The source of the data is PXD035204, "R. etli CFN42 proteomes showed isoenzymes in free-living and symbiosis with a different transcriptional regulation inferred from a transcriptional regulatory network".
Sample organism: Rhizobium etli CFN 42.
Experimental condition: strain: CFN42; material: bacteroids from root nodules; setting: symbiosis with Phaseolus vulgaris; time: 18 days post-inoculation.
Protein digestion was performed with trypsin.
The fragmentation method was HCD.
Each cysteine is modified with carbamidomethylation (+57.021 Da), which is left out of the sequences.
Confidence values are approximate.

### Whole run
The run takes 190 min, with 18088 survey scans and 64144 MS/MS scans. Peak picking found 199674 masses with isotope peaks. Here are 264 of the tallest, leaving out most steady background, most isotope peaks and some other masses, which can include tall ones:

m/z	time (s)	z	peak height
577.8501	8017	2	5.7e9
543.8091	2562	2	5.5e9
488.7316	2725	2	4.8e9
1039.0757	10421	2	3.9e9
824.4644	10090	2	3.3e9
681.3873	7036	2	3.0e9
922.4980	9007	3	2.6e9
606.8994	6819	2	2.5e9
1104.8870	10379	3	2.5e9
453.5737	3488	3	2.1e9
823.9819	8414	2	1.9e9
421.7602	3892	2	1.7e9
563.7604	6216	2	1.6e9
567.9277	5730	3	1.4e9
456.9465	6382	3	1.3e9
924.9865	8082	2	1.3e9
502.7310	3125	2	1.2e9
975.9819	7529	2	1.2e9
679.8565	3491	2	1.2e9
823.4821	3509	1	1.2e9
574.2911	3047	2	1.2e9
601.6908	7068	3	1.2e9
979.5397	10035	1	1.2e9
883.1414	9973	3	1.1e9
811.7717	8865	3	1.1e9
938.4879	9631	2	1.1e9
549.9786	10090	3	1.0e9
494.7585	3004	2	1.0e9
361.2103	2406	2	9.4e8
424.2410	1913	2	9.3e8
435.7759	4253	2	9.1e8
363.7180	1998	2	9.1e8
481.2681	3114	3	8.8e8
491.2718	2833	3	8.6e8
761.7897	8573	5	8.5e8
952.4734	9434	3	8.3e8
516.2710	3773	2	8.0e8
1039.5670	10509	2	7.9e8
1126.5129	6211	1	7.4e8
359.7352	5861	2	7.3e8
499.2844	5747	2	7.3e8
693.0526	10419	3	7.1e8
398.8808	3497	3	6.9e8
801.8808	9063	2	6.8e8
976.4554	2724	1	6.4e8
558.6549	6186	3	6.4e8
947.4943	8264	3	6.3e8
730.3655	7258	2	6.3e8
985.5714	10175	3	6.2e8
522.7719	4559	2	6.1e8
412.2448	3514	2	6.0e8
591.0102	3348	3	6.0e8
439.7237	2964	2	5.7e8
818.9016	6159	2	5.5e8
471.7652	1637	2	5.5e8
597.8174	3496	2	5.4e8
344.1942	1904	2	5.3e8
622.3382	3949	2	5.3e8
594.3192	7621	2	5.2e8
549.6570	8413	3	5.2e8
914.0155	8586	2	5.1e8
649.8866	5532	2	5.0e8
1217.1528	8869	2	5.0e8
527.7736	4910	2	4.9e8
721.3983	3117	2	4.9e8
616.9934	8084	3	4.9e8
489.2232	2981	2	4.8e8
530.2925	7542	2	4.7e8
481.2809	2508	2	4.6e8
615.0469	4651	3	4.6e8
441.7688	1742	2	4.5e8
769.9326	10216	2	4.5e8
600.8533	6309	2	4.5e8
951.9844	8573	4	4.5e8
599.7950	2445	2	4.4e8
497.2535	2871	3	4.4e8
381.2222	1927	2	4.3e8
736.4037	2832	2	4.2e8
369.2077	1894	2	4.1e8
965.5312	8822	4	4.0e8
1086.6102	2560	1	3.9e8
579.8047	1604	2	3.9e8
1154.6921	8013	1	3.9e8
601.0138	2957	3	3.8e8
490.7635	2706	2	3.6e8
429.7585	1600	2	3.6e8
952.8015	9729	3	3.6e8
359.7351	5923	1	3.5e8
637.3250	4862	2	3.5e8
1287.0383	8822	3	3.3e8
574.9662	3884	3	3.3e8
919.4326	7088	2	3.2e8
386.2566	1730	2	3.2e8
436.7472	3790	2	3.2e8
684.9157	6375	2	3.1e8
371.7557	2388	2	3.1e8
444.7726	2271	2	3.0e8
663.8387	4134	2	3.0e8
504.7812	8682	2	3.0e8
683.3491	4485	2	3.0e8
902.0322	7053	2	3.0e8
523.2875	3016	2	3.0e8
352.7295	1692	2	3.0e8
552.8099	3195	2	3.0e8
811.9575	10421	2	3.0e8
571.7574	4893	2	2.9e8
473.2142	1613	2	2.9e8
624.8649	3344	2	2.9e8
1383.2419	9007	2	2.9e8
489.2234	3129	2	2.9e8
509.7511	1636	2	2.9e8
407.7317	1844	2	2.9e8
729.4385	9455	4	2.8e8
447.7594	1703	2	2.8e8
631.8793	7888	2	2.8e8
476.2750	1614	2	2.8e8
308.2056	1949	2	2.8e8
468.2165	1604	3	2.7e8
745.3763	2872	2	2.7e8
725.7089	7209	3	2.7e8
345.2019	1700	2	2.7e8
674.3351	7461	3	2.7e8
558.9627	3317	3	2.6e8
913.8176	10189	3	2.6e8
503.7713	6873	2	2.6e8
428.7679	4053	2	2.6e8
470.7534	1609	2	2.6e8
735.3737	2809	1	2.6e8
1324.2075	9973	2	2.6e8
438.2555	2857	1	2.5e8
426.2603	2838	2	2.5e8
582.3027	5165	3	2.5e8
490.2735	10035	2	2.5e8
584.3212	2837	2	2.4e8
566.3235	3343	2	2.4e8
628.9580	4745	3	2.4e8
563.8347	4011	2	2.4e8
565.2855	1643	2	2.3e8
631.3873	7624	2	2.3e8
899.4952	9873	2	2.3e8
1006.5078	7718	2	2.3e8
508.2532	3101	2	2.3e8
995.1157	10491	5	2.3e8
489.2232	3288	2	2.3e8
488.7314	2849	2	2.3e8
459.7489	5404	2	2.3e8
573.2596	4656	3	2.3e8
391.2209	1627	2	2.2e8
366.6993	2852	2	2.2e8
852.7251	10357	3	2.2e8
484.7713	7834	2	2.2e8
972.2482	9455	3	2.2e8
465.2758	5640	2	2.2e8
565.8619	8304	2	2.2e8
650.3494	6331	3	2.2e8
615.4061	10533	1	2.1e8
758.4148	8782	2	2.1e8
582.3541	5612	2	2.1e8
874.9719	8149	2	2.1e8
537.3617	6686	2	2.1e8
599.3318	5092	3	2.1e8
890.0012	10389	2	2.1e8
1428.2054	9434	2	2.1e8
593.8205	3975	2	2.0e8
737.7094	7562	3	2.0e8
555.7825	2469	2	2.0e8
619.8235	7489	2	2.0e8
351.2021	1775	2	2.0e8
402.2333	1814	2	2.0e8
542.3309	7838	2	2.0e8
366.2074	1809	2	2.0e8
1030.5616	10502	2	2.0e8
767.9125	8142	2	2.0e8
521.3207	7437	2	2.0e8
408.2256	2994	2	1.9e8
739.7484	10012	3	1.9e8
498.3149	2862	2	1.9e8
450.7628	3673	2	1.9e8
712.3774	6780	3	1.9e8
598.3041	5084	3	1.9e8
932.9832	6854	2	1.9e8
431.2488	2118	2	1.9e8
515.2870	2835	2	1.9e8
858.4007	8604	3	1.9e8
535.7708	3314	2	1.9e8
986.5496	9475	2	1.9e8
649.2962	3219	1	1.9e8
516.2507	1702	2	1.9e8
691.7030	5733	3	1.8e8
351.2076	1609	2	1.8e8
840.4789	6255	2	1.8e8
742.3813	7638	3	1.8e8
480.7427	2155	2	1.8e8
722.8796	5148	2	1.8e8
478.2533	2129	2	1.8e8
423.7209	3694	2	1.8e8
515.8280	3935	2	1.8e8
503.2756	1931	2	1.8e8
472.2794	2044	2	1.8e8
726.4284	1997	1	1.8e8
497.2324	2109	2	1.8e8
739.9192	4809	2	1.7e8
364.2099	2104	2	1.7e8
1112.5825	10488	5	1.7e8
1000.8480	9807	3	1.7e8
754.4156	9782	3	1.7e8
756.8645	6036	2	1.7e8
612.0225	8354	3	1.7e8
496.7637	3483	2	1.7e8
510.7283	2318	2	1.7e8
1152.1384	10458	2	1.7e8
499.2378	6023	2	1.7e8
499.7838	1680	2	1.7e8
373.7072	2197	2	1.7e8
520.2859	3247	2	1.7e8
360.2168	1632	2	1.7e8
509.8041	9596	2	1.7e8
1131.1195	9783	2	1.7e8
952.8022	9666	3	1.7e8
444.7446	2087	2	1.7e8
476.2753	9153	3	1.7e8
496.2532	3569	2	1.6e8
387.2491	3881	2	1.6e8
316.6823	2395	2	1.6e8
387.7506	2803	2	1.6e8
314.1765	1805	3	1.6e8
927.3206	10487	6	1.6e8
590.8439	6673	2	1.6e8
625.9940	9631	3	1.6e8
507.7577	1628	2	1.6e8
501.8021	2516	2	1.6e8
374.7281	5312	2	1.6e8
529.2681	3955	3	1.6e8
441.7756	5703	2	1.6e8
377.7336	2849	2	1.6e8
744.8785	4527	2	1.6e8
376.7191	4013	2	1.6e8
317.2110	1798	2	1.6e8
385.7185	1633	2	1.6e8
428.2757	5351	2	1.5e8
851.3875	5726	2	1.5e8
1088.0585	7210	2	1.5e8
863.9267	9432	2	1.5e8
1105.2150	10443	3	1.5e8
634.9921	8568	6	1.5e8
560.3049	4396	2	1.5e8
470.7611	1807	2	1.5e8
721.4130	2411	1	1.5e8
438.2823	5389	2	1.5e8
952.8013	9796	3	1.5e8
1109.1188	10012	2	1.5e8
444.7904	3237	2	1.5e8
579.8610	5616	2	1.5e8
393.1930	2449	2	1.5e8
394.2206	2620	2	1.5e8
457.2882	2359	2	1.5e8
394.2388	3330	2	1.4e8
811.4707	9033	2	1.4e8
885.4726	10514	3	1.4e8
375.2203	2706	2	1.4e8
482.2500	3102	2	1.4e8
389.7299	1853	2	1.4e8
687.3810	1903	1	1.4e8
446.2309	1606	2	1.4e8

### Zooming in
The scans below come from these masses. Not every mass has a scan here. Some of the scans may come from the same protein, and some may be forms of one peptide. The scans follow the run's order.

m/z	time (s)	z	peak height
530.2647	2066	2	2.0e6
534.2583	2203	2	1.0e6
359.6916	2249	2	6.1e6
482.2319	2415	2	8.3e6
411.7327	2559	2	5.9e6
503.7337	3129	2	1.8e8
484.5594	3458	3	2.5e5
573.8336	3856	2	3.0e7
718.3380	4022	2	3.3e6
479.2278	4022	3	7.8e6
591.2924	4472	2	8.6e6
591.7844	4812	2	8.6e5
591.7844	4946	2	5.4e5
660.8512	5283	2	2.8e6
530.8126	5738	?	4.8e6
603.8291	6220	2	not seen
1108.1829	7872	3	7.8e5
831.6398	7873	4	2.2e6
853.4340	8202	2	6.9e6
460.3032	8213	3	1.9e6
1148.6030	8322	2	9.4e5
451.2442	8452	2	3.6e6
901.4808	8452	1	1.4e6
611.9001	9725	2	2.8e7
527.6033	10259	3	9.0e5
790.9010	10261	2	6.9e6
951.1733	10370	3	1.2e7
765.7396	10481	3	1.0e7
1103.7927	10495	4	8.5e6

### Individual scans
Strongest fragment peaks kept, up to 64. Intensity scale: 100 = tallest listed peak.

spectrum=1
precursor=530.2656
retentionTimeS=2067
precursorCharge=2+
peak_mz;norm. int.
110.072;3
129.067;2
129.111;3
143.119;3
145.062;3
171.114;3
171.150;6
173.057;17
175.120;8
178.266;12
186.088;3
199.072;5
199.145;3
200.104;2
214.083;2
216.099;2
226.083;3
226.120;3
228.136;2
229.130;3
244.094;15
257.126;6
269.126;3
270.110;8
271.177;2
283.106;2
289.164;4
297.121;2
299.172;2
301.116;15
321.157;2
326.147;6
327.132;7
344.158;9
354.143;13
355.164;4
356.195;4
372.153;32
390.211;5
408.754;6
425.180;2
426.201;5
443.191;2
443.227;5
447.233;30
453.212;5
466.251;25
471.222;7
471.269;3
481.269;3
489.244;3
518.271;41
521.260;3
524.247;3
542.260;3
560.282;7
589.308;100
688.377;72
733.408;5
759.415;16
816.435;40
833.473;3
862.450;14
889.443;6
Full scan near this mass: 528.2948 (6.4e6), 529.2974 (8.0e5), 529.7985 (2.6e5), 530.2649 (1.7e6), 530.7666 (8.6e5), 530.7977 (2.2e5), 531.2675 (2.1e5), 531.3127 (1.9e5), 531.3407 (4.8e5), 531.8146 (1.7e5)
Peak identities:
y1+: 175.120
y3+: 289.164
y4+: 390.211
y5+: 447.233
y6+: 518.271
y7+: 589.308
y8+: 688.377
y9+: 759.415
y10+: 816.435
b2+: 173.057
b3+: 244.094
b4+: 301.116
b5+: 372.153
b6+: 471.222
b7+: 542.260
b3-H2O+: 226.083
b4-H2O+: 283.106
b5-H2O+: 354.143
b6-H2O+: 453.212
b7-H2O+: 524.247
a2+: 145.062
a3+: 216.099
a5+: 344.158
a6+: 443.227
prec-H2O++: 521.260
GA internal: 129.067
AV-CO internal: 143.119
AV internal: 171.114
GAG internal: 186.088
AGA internal: 200.104
GAV internal: 228.136
GAGA internal: 257.126
AGAV internal: 299.172
Suggested sequence: DGAGAVAAGTGGR, 99%

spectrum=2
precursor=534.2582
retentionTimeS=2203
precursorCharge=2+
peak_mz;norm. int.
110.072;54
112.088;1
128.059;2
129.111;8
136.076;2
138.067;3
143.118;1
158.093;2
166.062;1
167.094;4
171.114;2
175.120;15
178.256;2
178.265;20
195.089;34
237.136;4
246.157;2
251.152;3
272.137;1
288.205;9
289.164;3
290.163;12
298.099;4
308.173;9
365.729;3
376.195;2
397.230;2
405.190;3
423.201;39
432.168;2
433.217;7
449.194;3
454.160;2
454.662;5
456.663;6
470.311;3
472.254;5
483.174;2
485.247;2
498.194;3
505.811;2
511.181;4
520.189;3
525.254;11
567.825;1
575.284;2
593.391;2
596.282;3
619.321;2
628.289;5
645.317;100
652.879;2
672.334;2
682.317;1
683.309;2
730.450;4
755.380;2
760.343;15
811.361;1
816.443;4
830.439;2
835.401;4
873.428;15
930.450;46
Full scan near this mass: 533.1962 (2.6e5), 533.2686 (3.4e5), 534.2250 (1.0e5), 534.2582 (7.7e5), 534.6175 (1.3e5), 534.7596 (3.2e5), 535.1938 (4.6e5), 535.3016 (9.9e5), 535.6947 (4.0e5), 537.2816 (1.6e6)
Peak identities:
y1+: 175.120
y2+: 289.164
y3+: 449.194
y5+: 645.317
y6+: 760.343
y7+: 873.428
y8+: 930.450
b2+: 195.089
b3+: 308.173
b4+: 423.201
b6+: 619.321
y1-NH3+: 158.093
y2-NH3+: 272.137
y3-NH3+: 432.168
y5-NH3+: 628.289
b3-H2O+: 290.163
b4-H2O+: 405.190
a2+: 167.094
prec-H2O++: 525.254
GL-CO internal: 143.118
GL internal: 171.114
imm(H): 110.072
imm(R-NH3): 112.088
Suggested sequence: HGLDPVCNR, 99%

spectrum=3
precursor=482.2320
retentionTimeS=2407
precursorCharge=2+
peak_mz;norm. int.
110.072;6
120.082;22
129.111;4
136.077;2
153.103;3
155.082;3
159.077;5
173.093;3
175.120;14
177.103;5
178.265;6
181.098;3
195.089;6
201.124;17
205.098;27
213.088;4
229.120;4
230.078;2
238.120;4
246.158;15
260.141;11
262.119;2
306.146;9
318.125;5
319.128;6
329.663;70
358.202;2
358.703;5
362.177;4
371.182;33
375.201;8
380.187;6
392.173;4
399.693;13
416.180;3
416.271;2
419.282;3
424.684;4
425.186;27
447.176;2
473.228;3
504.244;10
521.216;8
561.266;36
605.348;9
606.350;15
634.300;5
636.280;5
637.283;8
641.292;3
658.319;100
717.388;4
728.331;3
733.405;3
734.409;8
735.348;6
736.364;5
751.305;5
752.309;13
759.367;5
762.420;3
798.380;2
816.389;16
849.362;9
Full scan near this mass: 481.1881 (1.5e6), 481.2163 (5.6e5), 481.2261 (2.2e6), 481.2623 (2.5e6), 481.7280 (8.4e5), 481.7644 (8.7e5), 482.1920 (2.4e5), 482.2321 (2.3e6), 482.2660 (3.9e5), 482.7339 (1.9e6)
Peak identities:
y1+: 175.120
y2+: 246.158
y3+: 375.201
y4+: 504.244
y5+: 561.266
y6+: 658.319
y6++: 329.663
y7+: 759.367
y7++: 380.187
y8+: 816.389
b2+: 205.098
b3+: 306.146
y6-NH3+: 641.292
y7-H2O++: 371.182
y8-H2O+: 798.380
y8-H2O++: 399.693
a2+: 177.103
prec-H2O++: 473.228
PG internal: 155.082
GT internal: 159.077
imm(F): 120.082
Suggested sequence: FGTPGEEAR, 99%

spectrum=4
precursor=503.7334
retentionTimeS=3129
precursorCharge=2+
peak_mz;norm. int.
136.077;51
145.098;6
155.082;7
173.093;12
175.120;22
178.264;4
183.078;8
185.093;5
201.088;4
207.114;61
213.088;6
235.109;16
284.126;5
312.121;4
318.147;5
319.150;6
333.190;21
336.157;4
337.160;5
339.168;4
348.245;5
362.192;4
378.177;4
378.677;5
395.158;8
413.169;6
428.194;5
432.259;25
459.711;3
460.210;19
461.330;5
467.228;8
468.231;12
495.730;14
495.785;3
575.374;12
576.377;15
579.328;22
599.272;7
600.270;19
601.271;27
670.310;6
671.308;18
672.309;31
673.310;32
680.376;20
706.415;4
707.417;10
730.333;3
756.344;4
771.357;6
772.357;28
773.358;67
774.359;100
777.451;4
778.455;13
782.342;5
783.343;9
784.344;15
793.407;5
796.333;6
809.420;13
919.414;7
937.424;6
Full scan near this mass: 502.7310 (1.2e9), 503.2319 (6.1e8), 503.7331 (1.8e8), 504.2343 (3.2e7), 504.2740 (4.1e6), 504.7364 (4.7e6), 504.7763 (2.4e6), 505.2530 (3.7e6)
Peak identities: -
Suggested sequence: unidentified

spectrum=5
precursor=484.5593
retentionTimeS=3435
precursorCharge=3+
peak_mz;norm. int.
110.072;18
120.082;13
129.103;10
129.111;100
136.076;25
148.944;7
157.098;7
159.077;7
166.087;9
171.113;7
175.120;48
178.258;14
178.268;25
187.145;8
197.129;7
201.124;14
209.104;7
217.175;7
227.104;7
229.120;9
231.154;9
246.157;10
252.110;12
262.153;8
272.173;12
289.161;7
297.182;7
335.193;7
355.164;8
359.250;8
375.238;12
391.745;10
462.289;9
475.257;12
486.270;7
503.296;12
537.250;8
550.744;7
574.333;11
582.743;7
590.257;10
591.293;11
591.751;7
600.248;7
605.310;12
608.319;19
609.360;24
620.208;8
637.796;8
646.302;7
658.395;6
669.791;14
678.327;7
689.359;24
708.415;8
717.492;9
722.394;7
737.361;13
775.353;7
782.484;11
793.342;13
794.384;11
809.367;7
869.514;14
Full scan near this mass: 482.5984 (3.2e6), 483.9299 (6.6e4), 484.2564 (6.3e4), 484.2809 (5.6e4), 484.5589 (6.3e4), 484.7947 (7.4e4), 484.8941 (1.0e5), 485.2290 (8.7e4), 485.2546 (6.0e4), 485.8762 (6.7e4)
Peak identities:
y1+: 175.120
y5+: 537.250
y7+: 775.353
y10++: 591.751
y12++: 669.791
b2+: 171.113
y10-H2O++: 582.743
y12-CH4SO++: 637.796
imm(H): 110.072
imm(Y): 136.076
Suggested sequence: IGVEYDTHGM(+15.99)TGR, 99%

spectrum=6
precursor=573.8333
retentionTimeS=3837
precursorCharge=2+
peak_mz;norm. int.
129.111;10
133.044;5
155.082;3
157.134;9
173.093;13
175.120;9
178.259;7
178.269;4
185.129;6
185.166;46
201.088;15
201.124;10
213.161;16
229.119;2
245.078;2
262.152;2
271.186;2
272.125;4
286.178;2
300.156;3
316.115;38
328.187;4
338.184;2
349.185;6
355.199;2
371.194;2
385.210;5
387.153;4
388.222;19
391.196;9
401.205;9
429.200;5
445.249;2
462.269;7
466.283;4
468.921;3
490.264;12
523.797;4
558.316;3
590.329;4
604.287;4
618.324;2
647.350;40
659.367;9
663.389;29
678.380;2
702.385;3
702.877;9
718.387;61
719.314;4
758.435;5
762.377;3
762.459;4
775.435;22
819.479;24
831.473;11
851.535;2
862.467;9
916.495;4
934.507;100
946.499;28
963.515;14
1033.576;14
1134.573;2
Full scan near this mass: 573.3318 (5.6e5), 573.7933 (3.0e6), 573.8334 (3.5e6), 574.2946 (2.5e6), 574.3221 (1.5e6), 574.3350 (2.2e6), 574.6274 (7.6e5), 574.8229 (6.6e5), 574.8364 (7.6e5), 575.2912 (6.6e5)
Peak identities:
y1+: 175.120
y5+: 663.389
y6+: 762.459
y8+: 934.507
y9+: 1033.576
b2+: 213.161
b4+: 385.210
y8-H2O+: 916.495
a2+: 185.166
VGD internal: 272.125
VGDV internal: 371.194
Suggested sequence: IVGDVELFVR, 80% or IVDGVELFVR, 15%
The peaks leave doubt about the order of one residue pair.

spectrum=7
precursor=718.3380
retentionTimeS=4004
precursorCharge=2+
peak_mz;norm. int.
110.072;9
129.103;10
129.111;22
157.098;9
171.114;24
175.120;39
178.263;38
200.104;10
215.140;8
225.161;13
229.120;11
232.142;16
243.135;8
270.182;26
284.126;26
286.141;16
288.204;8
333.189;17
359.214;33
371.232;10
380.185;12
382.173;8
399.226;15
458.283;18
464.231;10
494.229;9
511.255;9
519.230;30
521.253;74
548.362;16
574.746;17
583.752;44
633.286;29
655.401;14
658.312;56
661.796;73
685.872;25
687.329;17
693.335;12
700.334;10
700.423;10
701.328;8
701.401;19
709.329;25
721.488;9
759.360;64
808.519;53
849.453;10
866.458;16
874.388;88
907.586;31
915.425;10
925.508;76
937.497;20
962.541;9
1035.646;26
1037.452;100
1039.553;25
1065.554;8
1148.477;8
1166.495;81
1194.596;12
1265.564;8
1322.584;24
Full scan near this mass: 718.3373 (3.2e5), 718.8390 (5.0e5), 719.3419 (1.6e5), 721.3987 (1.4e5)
Against scan 5, the neutral mass is about 15.99 Da lighter. Recurring here: that scan's b2+ and y1+. Moved by the same mass, divided by the ion's charge: that scan's y5+ to 521.253, y7+ to 759.360, y10++ to 583.752, y12++ to 661.796.
Peak identities:
y1+: 175.120
y2+: 232.142
y3+: 333.189
y4+: 464.231
y5+: 521.253
y6+: 658.312
y7+: 759.360
y7++: 380.185
y8+: 874.388
y9+: 1037.452
y9++: 519.230
y10+: 1166.495
y10++: 583.752
y11+: 1265.564
y11++: 633.286
y12+: 1322.584
y12++: 661.796
b2+: 171.114
b3+: 270.182
b4+: 399.226
b8+: 915.425
y10-H2O+: 1148.477
y10-H2O++: 574.746
a4+: 371.232
prec-H2O++: 709.329
GV-CO internal: 129.103
GV internal: 157.098
VE internal: 229.120
GVE internal: 286.141
imm(H): 110.072
Suggested sequence: IGVEYDTHGMTGR, 99%

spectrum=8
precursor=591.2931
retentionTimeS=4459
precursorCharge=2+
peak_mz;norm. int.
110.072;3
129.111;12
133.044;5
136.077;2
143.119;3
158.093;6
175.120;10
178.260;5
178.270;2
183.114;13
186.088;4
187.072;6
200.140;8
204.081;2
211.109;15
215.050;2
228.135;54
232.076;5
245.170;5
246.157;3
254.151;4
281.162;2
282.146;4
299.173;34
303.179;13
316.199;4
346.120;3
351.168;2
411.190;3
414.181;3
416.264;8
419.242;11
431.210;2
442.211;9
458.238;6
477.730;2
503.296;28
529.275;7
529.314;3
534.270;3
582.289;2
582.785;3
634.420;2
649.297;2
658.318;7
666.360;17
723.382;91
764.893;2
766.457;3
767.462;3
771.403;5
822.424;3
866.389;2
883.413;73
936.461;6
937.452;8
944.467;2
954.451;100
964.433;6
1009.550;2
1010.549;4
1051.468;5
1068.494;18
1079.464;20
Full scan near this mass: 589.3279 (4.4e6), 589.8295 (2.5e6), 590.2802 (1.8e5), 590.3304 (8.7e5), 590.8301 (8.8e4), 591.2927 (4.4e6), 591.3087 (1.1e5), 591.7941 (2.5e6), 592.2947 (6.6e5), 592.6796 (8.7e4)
Peak identities:
y1+: 175.120
y2+: 246.157
y3+: 303.179
y4+: 416.264
y5+: 503.296
y6+: 666.360
y7+: 723.382
y8+: 883.413
y8++: 442.211
y9+: 954.451
y9++: 477.730
y10+: 1068.494
b2+: 228.135
b3+: 299.173
y1-NH3+: 158.093
y8-NH3+: 866.389
y10-NH3+: 1051.468
b2-NH3+: 211.109
b3-H2O+: 281.162
b3-NH3+: 282.146
a2+: 200.140
prec-H2O++: 582.289
prec-NH3++: 582.785
NA internal: 186.088
AC-CO internal: 204.081
AC internal: 232.076
NAC internal: 346.120
imm(C(cam)): 133.044
imm(Y): 136.077
Suggested sequence: LNACGYSLGAR, 99%

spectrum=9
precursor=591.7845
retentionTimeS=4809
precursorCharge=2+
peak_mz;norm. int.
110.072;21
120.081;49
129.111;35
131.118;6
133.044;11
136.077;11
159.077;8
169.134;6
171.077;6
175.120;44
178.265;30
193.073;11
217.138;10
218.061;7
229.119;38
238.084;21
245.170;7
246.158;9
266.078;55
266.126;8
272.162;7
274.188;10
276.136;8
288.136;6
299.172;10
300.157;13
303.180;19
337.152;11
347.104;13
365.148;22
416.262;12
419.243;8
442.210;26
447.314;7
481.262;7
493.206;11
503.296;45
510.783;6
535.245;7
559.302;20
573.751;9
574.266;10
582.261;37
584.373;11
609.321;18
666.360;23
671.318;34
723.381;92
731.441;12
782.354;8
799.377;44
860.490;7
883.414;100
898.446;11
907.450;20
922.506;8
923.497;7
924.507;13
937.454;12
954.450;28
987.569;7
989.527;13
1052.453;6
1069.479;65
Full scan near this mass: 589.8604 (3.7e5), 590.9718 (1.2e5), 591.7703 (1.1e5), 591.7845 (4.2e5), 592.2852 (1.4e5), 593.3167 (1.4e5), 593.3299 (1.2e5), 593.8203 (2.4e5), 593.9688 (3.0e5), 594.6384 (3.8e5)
Relative to scan 8, the neutral mass is about 0.98 Da heavier. Shared peaks include that scan's y3+, y4+, y5+, y6+, y7+, y8+, y8++ and y9+. Shifted by that mass: that scan's b2+ to 229.119, b3+ to 300.157, y10+ to 1069.479.
Peak identities:
y1+: 175.120
y2+: 246.158
y3+: 303.180
y4+: 416.262
y5+: 503.296
y6+: 666.360
y7+: 723.381
y8+: 883.414
y8++: 442.210
y9+: 954.450
y10+: 1069.479
y10++: 535.245
b2+: 229.119
b3+: 300.157
y10-NH3+: 1052.453
a3+: 272.162
CG internal: 218.061
N(+0.98)AC internal: 347.104
imm(C(cam)): 133.044
imm(Y): 136.077
Suggested sequence: LN(+0.98)ACGYSLGAR, 99%

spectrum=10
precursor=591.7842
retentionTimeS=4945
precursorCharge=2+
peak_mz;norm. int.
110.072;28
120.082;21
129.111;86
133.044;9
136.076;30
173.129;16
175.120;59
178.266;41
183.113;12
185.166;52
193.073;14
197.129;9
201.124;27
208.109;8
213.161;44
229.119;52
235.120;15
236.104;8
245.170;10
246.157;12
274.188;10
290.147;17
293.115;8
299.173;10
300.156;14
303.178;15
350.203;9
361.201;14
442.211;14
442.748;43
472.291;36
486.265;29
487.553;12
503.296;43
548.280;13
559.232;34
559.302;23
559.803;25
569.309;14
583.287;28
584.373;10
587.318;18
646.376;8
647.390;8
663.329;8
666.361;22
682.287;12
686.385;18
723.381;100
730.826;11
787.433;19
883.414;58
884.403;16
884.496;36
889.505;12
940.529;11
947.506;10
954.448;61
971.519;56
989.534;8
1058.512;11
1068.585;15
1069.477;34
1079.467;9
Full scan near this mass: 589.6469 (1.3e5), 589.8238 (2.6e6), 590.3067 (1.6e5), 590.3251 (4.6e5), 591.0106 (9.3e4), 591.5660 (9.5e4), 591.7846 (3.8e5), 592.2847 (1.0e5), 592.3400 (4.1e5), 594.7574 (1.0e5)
Same precursor as scan 9, but 2 min later. Recurring here: that scan's y3+, y5+, y6+, y7+, y8+, y8++, y9+ and y10+.
Peak identities:
y1+: 175.120
y2+: 246.157
y3+: 303.178
y5+: 503.296
y6+: 666.361
y7+: 723.381
y8+: 883.414
y8++: 442.211
y9+: 954.448
y10+: 1069.477
b2+: 229.119
b3+: 300.156
y5-NH3+: 486.265
a2+: 201.124
imm(C(cam)): 133.044
imm(Y): 136.076
Suggested sequence: LN(+0.98)ACGYSLGAR, 99%

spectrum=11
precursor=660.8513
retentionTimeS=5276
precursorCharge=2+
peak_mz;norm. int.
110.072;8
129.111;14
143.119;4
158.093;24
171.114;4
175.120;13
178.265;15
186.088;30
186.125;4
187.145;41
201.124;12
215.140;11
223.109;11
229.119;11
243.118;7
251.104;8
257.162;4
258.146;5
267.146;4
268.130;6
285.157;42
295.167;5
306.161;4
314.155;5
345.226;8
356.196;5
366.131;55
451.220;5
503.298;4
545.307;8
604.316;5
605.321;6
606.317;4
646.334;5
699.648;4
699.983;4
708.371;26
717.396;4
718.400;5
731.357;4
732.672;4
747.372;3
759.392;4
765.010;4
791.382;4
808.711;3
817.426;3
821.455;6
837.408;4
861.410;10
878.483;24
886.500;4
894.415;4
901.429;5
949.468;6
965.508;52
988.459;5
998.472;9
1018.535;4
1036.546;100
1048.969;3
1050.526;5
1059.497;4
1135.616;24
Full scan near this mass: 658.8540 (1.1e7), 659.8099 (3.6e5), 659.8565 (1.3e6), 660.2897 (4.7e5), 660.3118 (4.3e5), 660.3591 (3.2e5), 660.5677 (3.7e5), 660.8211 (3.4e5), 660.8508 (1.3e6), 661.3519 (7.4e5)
Peak identities:
y1+: 175.120
y3+: 345.226
y5+: 545.307
y6+: 708.371
y7+: 821.455
y8+: 878.483
y9+: 965.508
y10+: 1036.546
y11+: 1135.616
b2+: 186.088
b3+: 285.157
b4+: 356.196
y10-H2O+: 1018.535
b3-H2O+: 267.146
b3-NH3+: 268.130
a2+: 158.093
a3+: 257.162
AV-CO internal: 143.119
AV internal: 171.114
VAS internal: 258.146
Suggested sequence: NAVASGIYAEGIR, 99%

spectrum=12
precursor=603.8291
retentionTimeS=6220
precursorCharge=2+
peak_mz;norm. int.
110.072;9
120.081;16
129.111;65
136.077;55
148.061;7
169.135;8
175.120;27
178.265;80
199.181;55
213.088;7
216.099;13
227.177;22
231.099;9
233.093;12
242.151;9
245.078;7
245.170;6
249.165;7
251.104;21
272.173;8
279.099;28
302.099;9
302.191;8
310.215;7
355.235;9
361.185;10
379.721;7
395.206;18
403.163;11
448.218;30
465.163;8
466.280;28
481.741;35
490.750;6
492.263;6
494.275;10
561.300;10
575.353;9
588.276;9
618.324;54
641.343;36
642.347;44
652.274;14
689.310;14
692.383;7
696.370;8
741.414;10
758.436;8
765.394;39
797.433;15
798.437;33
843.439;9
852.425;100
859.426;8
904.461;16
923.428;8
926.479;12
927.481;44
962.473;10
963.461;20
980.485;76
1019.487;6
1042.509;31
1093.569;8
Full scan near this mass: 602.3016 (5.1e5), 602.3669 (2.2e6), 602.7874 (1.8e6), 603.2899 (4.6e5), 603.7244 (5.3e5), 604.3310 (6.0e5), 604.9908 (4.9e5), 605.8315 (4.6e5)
Peak identities:
y1+: 175.120
y3+: 361.185
y4+: 448.218
y5+: 561.300
y6+: 618.324
y7+: 765.394
y8+: 852.425
y9+: 980.485
y9++: 490.750
y10+: 1093.569
b2+: 227.177
b3+: 355.235
y9-H2O+: 962.473
y9-NH3+: 963.461
y9-H2O++: 481.741
a2+: 199.181
imm(F): 120.081
Suggested sequence: LLQSFGLSGER, 99%

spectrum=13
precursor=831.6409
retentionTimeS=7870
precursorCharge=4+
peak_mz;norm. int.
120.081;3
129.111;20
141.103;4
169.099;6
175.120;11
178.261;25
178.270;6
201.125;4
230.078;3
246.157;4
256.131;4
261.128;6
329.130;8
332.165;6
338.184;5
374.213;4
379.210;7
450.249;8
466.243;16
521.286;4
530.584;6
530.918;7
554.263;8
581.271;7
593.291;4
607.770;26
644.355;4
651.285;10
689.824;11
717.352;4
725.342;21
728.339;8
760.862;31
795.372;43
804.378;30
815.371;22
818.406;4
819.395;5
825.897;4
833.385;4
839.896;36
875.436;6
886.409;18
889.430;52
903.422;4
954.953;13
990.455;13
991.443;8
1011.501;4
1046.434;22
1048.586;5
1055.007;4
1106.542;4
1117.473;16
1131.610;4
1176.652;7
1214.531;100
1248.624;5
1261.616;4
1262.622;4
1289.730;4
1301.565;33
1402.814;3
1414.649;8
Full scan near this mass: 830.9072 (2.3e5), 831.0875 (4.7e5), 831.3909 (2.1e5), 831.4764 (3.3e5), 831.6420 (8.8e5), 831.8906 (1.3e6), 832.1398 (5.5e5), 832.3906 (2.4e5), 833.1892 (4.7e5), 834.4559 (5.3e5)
Peak identities:
y1+: 175.120
y2+: 338.184
y3+: 466.243
y4+: 581.271
y5+: 728.339
y6+: 815.371
y7+: 886.409
y8+: 1046.434
y9+: 1117.473
y10+: 1214.531
y10++: 607.770
y11+: 1301.565
y11++: 651.285
y12+: 1414.649
b4+: 379.210
b5+: 450.249
b6+: 521.286
b14++: 689.824
b15++: 725.342
b16++: 760.862
b17++: 804.378
b18++: 839.896
b19++: 889.430
b19+++: 593.291
b20++: 954.953
b21++: 1011.501
b22++: 1055.007
b17-H2O++: 795.372
PA-CO internal: 141.103
PA internal: 169.099
LS internal: 201.125
SPA internal: 256.131
PAC internal: 329.130
MLS internal: 332.165
imm(F): 120.081
Suggested sequence: AVAHAAADAERDEAAASAVMLSPACASFDQYR with an M+1 precursor, 99%

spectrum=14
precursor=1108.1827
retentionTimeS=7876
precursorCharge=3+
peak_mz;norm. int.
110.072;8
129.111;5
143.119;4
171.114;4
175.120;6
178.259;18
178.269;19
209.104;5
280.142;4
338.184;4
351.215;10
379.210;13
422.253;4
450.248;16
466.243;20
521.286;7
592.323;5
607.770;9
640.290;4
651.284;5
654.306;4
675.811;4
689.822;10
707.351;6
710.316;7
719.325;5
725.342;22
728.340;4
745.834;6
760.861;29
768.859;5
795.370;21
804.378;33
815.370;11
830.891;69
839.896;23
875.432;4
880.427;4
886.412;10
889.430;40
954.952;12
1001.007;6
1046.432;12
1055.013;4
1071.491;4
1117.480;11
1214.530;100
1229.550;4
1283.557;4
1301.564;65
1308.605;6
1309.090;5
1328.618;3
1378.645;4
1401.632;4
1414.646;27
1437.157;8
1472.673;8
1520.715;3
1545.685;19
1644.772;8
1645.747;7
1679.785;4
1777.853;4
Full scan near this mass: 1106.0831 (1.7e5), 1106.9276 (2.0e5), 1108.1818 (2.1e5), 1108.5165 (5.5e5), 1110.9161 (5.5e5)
Peak identities:
y1+: 175.120
y2+: 338.184
y3+: 466.243
y5+: 728.340
y6+: 815.370
y7+: 886.412
y8+: 1046.432
y9+: 1117.480
y10+: 1214.530
y10++: 607.770
y11+: 1301.564
y11++: 651.284
y12+: 1414.646
y13+: 1545.685
y14+: 1644.772
y24++: 1308.605
y26++: 1401.632
y27++: 1437.157
y28++: 1472.673
b2+: 171.114
b4+: 379.210
b5+: 450.248
b6+: 521.286
b7+: 592.323
b8+: 707.351
b13++: 654.306
b14+: 1378.645
b14++: 689.822
b15++: 725.342
b16+: 1520.715
b16++: 760.861
b17++: 804.378
b18++: 839.896
b19+: 1777.853
b19++: 889.430
b20++: 954.952
b22++: 1055.013
y11-H2O+: 1283.557
b17-H2O++: 795.370
b18-H2O++: 830.891
b19-H2O++: 880.427
a2+: 143.119
a4+: 351.215
a5+: 422.253
AH internal: 209.104
AHA internal: 280.142
imm(H): 110.072
Suggested sequence: AVAHAAADAERDEAAASAVMLSPACASFDQYR, 99%

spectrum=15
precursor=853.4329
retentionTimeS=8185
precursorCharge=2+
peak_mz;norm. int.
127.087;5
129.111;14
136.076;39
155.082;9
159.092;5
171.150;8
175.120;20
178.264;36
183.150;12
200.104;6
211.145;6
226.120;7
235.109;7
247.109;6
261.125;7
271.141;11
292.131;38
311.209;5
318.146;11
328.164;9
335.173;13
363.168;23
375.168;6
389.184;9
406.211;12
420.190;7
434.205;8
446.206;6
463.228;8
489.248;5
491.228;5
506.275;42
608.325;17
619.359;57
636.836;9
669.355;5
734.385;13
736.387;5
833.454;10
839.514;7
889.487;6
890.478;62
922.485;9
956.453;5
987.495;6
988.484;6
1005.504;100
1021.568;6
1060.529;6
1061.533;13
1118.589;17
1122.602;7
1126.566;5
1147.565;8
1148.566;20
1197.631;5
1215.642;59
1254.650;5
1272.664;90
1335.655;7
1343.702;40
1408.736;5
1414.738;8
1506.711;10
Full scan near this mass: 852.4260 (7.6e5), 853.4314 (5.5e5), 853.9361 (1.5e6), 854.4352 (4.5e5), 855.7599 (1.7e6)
Peak identities:
y1+: 175.120
y4+: 506.275
y5+: 619.359
y6+: 734.385
y7+: 833.454
y8+: 890.478
y9+: 1005.504
y10+: 1118.589
y11+: 1215.642
y11++: 608.325
y12+: 1272.664
y12++: 636.836
y13+: 1343.702
y14+: 1414.738
b3+: 292.131
b4+: 363.168
b5+: 434.205
b6+: 491.228
y4-NH3+: 489.248
y9-H2O+: 987.495
y9-NH3+: 988.484
y11-H2O+: 1197.631
y12-H2O+: 1254.650
a4+: 335.173
a5+: 406.211
a6+: 463.228
GP-CO internal: 127.087
GP internal: 155.082
PL-CO internal: 183.150
AAG internal: 200.104
PL internal: 211.145
AGP internal: 226.120
AY internal: 235.109
imm(Y): 136.076
Suggested sequence: GAYAAGPLN(+0.98)GVDLPAYR, 99%

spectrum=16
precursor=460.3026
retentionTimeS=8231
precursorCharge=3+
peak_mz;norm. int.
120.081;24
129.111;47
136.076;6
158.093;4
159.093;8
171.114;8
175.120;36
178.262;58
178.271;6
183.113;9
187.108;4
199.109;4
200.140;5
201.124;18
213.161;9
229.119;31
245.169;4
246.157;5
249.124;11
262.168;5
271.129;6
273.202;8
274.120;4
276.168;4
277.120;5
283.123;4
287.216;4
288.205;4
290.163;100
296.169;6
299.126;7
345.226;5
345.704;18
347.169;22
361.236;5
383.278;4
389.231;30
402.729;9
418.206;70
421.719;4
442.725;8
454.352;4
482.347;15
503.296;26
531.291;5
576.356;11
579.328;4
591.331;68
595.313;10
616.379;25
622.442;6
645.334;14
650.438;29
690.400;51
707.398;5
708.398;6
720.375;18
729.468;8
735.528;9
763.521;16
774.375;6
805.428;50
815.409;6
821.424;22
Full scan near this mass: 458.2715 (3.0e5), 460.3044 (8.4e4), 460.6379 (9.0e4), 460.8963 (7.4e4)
Peak identities:
y1+: 175.120
y2+: 276.168
y4+: 503.296
y5+: 616.379
y6+: 729.468
b3+: 383.278
b4+: 482.347
b6+: 650.438
b7+: 763.521
y1-NH3+: 158.093
a4+: 454.352
a6+: 622.442
a7+: 735.528
Suggested sequence: RLLVPAIINLTR, 99%

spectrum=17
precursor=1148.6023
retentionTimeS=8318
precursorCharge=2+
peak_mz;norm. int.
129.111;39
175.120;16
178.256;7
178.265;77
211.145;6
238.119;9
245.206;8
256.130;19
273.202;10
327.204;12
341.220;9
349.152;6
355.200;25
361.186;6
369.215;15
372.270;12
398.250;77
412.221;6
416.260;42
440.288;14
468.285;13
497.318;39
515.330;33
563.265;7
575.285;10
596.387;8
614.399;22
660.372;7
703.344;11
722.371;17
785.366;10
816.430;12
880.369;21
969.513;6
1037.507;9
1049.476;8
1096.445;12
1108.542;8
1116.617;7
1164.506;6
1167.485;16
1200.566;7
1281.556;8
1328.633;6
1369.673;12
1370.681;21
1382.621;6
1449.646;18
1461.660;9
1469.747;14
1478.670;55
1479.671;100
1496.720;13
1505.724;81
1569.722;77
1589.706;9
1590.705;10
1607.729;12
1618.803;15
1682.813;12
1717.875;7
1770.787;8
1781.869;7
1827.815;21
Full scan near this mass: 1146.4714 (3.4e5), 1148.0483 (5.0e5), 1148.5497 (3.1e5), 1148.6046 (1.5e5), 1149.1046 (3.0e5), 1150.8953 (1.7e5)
Peak identities:
y1+: 175.120
y3+: 361.186
y9+: 969.513
y13+: 1369.673
b4+: 341.220
b17-H2O+: 1618.803
y13+ iso1: 1370.681
Suggested sequence: LVAGSDVAIVGIDDSHSALIADR with an M+2 precursor, 35% or PTAVIATSDDM(+15.99)AISFVSRIQR with an M+2 precursor, 20% or other, 45%
More than one sequence is compatible with the scan.

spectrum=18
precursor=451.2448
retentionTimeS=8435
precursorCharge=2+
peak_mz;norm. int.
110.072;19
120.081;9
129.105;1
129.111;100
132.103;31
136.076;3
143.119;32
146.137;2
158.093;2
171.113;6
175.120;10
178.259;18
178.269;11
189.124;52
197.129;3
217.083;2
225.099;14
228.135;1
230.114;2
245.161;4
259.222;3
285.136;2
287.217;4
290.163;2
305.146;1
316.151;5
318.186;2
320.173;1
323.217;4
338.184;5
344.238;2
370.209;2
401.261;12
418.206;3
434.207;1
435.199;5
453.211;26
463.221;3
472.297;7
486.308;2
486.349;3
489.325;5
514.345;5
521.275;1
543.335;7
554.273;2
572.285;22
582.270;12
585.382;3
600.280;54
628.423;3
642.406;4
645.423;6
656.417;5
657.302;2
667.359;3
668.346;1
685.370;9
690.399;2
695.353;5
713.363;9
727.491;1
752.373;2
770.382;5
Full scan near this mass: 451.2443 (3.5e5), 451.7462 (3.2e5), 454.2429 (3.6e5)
Peak identities:
y1+: 132.103
y2+: 189.124
b2+: 225.099
b3+: 338.184
b4+: 453.211
b5+: 600.280
b6+: 713.363
b7+: 770.382
y2-H2O+: 171.113
b3-H2O+: 320.173
b4-H2O+: 435.199
b5-H2O+: 582.270
b6-H2O+: 695.353
b7-H2O+: 752.373
a5+: 572.285
a6+: 685.370
SLD internal: 316.151
SLDF internal: 463.221
imm(H): 110.072
imm(F): 120.081
Suggested sequence: HSLDFIGL, 99%

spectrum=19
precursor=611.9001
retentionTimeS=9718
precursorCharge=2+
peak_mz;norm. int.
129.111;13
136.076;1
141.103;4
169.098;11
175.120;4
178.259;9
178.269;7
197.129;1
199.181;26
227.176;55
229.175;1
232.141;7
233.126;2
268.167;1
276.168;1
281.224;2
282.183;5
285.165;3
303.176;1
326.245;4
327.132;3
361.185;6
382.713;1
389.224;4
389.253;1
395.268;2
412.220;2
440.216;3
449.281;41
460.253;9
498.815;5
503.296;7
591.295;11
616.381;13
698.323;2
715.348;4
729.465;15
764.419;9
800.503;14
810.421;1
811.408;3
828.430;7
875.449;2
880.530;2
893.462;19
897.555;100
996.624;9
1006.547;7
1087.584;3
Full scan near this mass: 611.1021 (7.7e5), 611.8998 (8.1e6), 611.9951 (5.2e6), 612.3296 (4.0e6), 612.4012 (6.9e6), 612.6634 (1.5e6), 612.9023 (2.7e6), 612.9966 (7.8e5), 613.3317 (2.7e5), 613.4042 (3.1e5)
Relative to scan 16, the neutral mass is about 156.10 Da lighter. Shared peaks include scan 16's y1+, y2+, y4+, y5+ and y6+. Moved by the same mass: that scan's b3+ to 227.176 (b2+ here), b4+ to 326.245 (b3+ here).
Peak identities:
y1+: 175.120
y2+: 276.168
y3+: 389.253
y4+: 503.296
y5+: 616.381
y6+: 729.465
y7+: 800.503
y8+: 897.555
y8++: 449.281
y9+: 996.624
y9++: 498.815
b2+: 227.176
b3+: 326.245
y8-NH3+: 880.530
a2+: 199.181
PA-CO internal: 141.103
PA internal: 169.098
VP internal: 197.129
VPA internal: 268.167
PAI internal: 282.183
PAII internal: 395.268
Suggested sequence: LLVPAIINLTR, 99%

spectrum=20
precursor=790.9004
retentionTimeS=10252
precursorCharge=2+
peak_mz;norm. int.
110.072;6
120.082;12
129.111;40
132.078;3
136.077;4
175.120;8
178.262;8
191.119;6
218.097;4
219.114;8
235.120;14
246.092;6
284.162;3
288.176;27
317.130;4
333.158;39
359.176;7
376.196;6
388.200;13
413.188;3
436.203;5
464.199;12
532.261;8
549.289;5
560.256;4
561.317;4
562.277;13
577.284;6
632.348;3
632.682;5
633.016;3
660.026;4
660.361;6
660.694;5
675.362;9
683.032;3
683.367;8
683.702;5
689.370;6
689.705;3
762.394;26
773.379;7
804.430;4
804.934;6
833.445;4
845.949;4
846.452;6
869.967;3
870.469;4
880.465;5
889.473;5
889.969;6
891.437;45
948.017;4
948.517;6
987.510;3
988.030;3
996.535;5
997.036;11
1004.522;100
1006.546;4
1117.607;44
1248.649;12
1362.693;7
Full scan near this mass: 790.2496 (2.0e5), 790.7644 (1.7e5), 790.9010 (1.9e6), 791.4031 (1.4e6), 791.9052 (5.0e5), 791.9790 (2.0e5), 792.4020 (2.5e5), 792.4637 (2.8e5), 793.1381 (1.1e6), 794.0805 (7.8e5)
Peak identities:
y1+: 175.120
y3+: 376.196
y4+: 562.277
y5+: 675.362
y6+: 762.394
y7+: 891.437
y8+: 1004.522
y9+: 1117.607
y10+: 1248.649
y11+: 1362.693
b2+: 219.114
b3+: 333.158
b4+: 464.199
b5+: 577.284
b5-NH3+: 560.256
a2+: 191.119
a4+: 436.203
a5+: 549.289
NM-CO internal: 218.097
NM internal: 246.092
ANM internal: 317.130
NMI internal: 359.176
imm(F): 120.082
Suggested sequence: FANMIIESLWNSR, 99%

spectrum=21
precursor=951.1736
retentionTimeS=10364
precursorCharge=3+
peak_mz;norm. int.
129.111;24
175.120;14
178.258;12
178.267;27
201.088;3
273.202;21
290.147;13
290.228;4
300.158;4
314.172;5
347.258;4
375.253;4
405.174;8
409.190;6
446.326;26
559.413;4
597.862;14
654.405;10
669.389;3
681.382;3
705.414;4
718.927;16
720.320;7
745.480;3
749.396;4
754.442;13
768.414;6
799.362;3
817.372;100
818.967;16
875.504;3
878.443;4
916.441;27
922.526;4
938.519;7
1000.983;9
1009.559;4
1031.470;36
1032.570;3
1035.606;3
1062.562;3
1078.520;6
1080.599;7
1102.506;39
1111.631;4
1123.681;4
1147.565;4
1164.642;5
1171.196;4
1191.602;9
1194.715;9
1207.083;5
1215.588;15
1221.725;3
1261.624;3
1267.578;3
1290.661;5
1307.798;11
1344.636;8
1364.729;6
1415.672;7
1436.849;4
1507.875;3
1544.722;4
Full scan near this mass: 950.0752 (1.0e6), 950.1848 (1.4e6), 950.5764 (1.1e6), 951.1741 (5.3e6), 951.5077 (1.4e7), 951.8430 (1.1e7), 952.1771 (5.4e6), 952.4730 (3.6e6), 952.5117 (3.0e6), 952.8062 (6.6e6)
Peak identities: -
Suggested sequence: unknown

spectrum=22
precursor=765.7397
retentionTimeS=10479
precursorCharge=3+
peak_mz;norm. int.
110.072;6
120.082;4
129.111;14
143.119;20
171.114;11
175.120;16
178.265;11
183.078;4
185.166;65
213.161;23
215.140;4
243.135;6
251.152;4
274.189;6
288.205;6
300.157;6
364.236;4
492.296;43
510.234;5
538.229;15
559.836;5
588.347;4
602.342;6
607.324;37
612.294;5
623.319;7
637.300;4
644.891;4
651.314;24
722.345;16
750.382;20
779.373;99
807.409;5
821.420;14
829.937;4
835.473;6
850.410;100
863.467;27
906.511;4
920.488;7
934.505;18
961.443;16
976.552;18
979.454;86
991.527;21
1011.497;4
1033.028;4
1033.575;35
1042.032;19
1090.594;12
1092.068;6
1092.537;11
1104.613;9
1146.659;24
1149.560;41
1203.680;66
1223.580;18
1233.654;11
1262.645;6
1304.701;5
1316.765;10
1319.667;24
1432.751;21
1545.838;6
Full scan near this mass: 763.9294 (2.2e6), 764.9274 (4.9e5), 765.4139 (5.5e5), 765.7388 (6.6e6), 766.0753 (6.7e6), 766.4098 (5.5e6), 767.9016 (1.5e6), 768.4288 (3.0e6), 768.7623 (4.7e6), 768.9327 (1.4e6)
Peak identities:
y1+: 175.120
y2+: 288.205
y4+: 492.296
y5+: 607.324
y6+: 722.345
y7+: 779.373
y8+: 850.410
y9+: 979.454
y10+: 1092.537
y11+: 1149.560
y12+: 1262.645
y13+: 1319.667
y14+: 1432.751
y15+: 1545.838
y20++: 1042.032
b2+: 213.161
b7+: 750.382
b8+: 863.467
b9+: 976.552
b10+: 1033.575
b11+: 1146.659
b12+: 1203.680
b12++: 602.342
b13+: 1316.765
y9-H2O+: 961.443
y12-NH3++: 623.319
y20-H2O++: 1033.028
a2+: 185.166
a8+: 835.473
LG-CO internal: 143.119
LG internal: 171.114
IE-CO internal: 215.140
IE internal: 243.135
LH internal: 251.152
GIE internal: 300.157
LHI internal: 364.236
imm(H): 110.072
imm(F): 120.082
Suggested sequence: LVGDDLHILGIGIEAGDDGFLR, 99%

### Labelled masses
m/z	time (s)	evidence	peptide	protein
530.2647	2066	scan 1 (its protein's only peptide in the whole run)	DGAGAVAAGTGGR	Hypothetical conserved protein (Q2K3P7) (rests on one peptide)
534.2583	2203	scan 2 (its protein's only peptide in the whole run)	HGLDPVCNR	Uncharacterized protein (Q2K643) (rests on one peptide)
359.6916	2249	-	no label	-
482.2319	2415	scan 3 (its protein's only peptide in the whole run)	FGTPGEEAR	alaS1 (rests on one peptide)
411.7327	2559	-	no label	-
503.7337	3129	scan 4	no label	-
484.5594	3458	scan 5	IGVEYDTHGM(+15.99)TGR	Probable Xaa-Pro dipeptidase protein (Q2K5U8)
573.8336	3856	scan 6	IVGDVELFVR (uncertain)	murD, if the peptide is right
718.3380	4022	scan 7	IGVEYDTHGMTGR	Probable Xaa-Pro dipeptidase protein (Q2K5U8)
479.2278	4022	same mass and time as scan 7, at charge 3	IGVEYDTHGMTGR	Probable Xaa-Pro dipeptidase protein (Q2K5U8)
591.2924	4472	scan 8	LNACGYSLGAR	Probable Xaa-Pro dipeptidase protein (Q2K5U8)
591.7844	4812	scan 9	LN(+0.98)ACGYSLGAR	Probable Xaa-Pro dipeptidase protein (Q2K5U8)
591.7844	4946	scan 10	LN(+0.98)ACGYSLGAR	Probable Xaa-Pro dipeptidase protein (Q2K5U8)
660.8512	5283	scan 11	NAVASGIYAEGIR	murD
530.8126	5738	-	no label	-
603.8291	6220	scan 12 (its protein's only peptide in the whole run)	LLQSFGLSGER	cobQ (rests on one peptide)
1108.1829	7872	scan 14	AVAHAAADAERDEAAASAVMLSPACASFDQYR	murD
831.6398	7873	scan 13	AVAHAAADAERDEAAASAVMLSPACASFDQYR with an M+1 precursor	murD
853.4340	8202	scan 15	GAYAAGPLN(+0.98)GVDLPAYR	zwf2
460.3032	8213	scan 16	RLLVPAIINLTR	zwf2
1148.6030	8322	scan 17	LVAGSDVAIVGIDDSHSALIADR with an M+2 precursor (only a guess)	murD, if the peptide is right
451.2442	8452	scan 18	HSLDFIGL	Probable Xaa-Pro dipeptidase protein (Q2K5U8)
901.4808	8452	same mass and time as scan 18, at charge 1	HSLDFIGL	Probable Xaa-Pro dipeptidase protein (Q2K5U8)
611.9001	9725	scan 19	LLVPAIINLTR	zwf2
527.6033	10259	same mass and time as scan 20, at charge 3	FANMIIESLWNSR	zwf2
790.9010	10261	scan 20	FANMIIESLWNSR	zwf2
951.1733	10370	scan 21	no label	-
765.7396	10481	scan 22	LVGDDLHILGIGIEAGDDGFLR	zwf2
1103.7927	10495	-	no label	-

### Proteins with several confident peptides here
- Scans 5, 7, 8, 9, 10 and 18: 3 peptides of Probable Xaa-Pro dipeptidase protein (RHE_CH03021, Q2K5U8). These scans cover residues 112-124, 307-317 and 376-383 of its 383 residues.
- Scans 11, 13 and 14: 2 peptides of UDP-N-acetylmuramoylalanine--D-glutamate ligase (murD, Q2K6B9). These scans cover residues 248-260 and 409-440 of its 470 residues. Scans 6 and 17 may belong here too.
- Scans 15, 16, 19, 20 and 22: 5 peptides of Glucose-6-phosphate 1-dehydrogenase (zwf2, Q2KAZ6). These scans cover residues 23-34, 37-58, 196-208 and 290-306 of its 505 residues.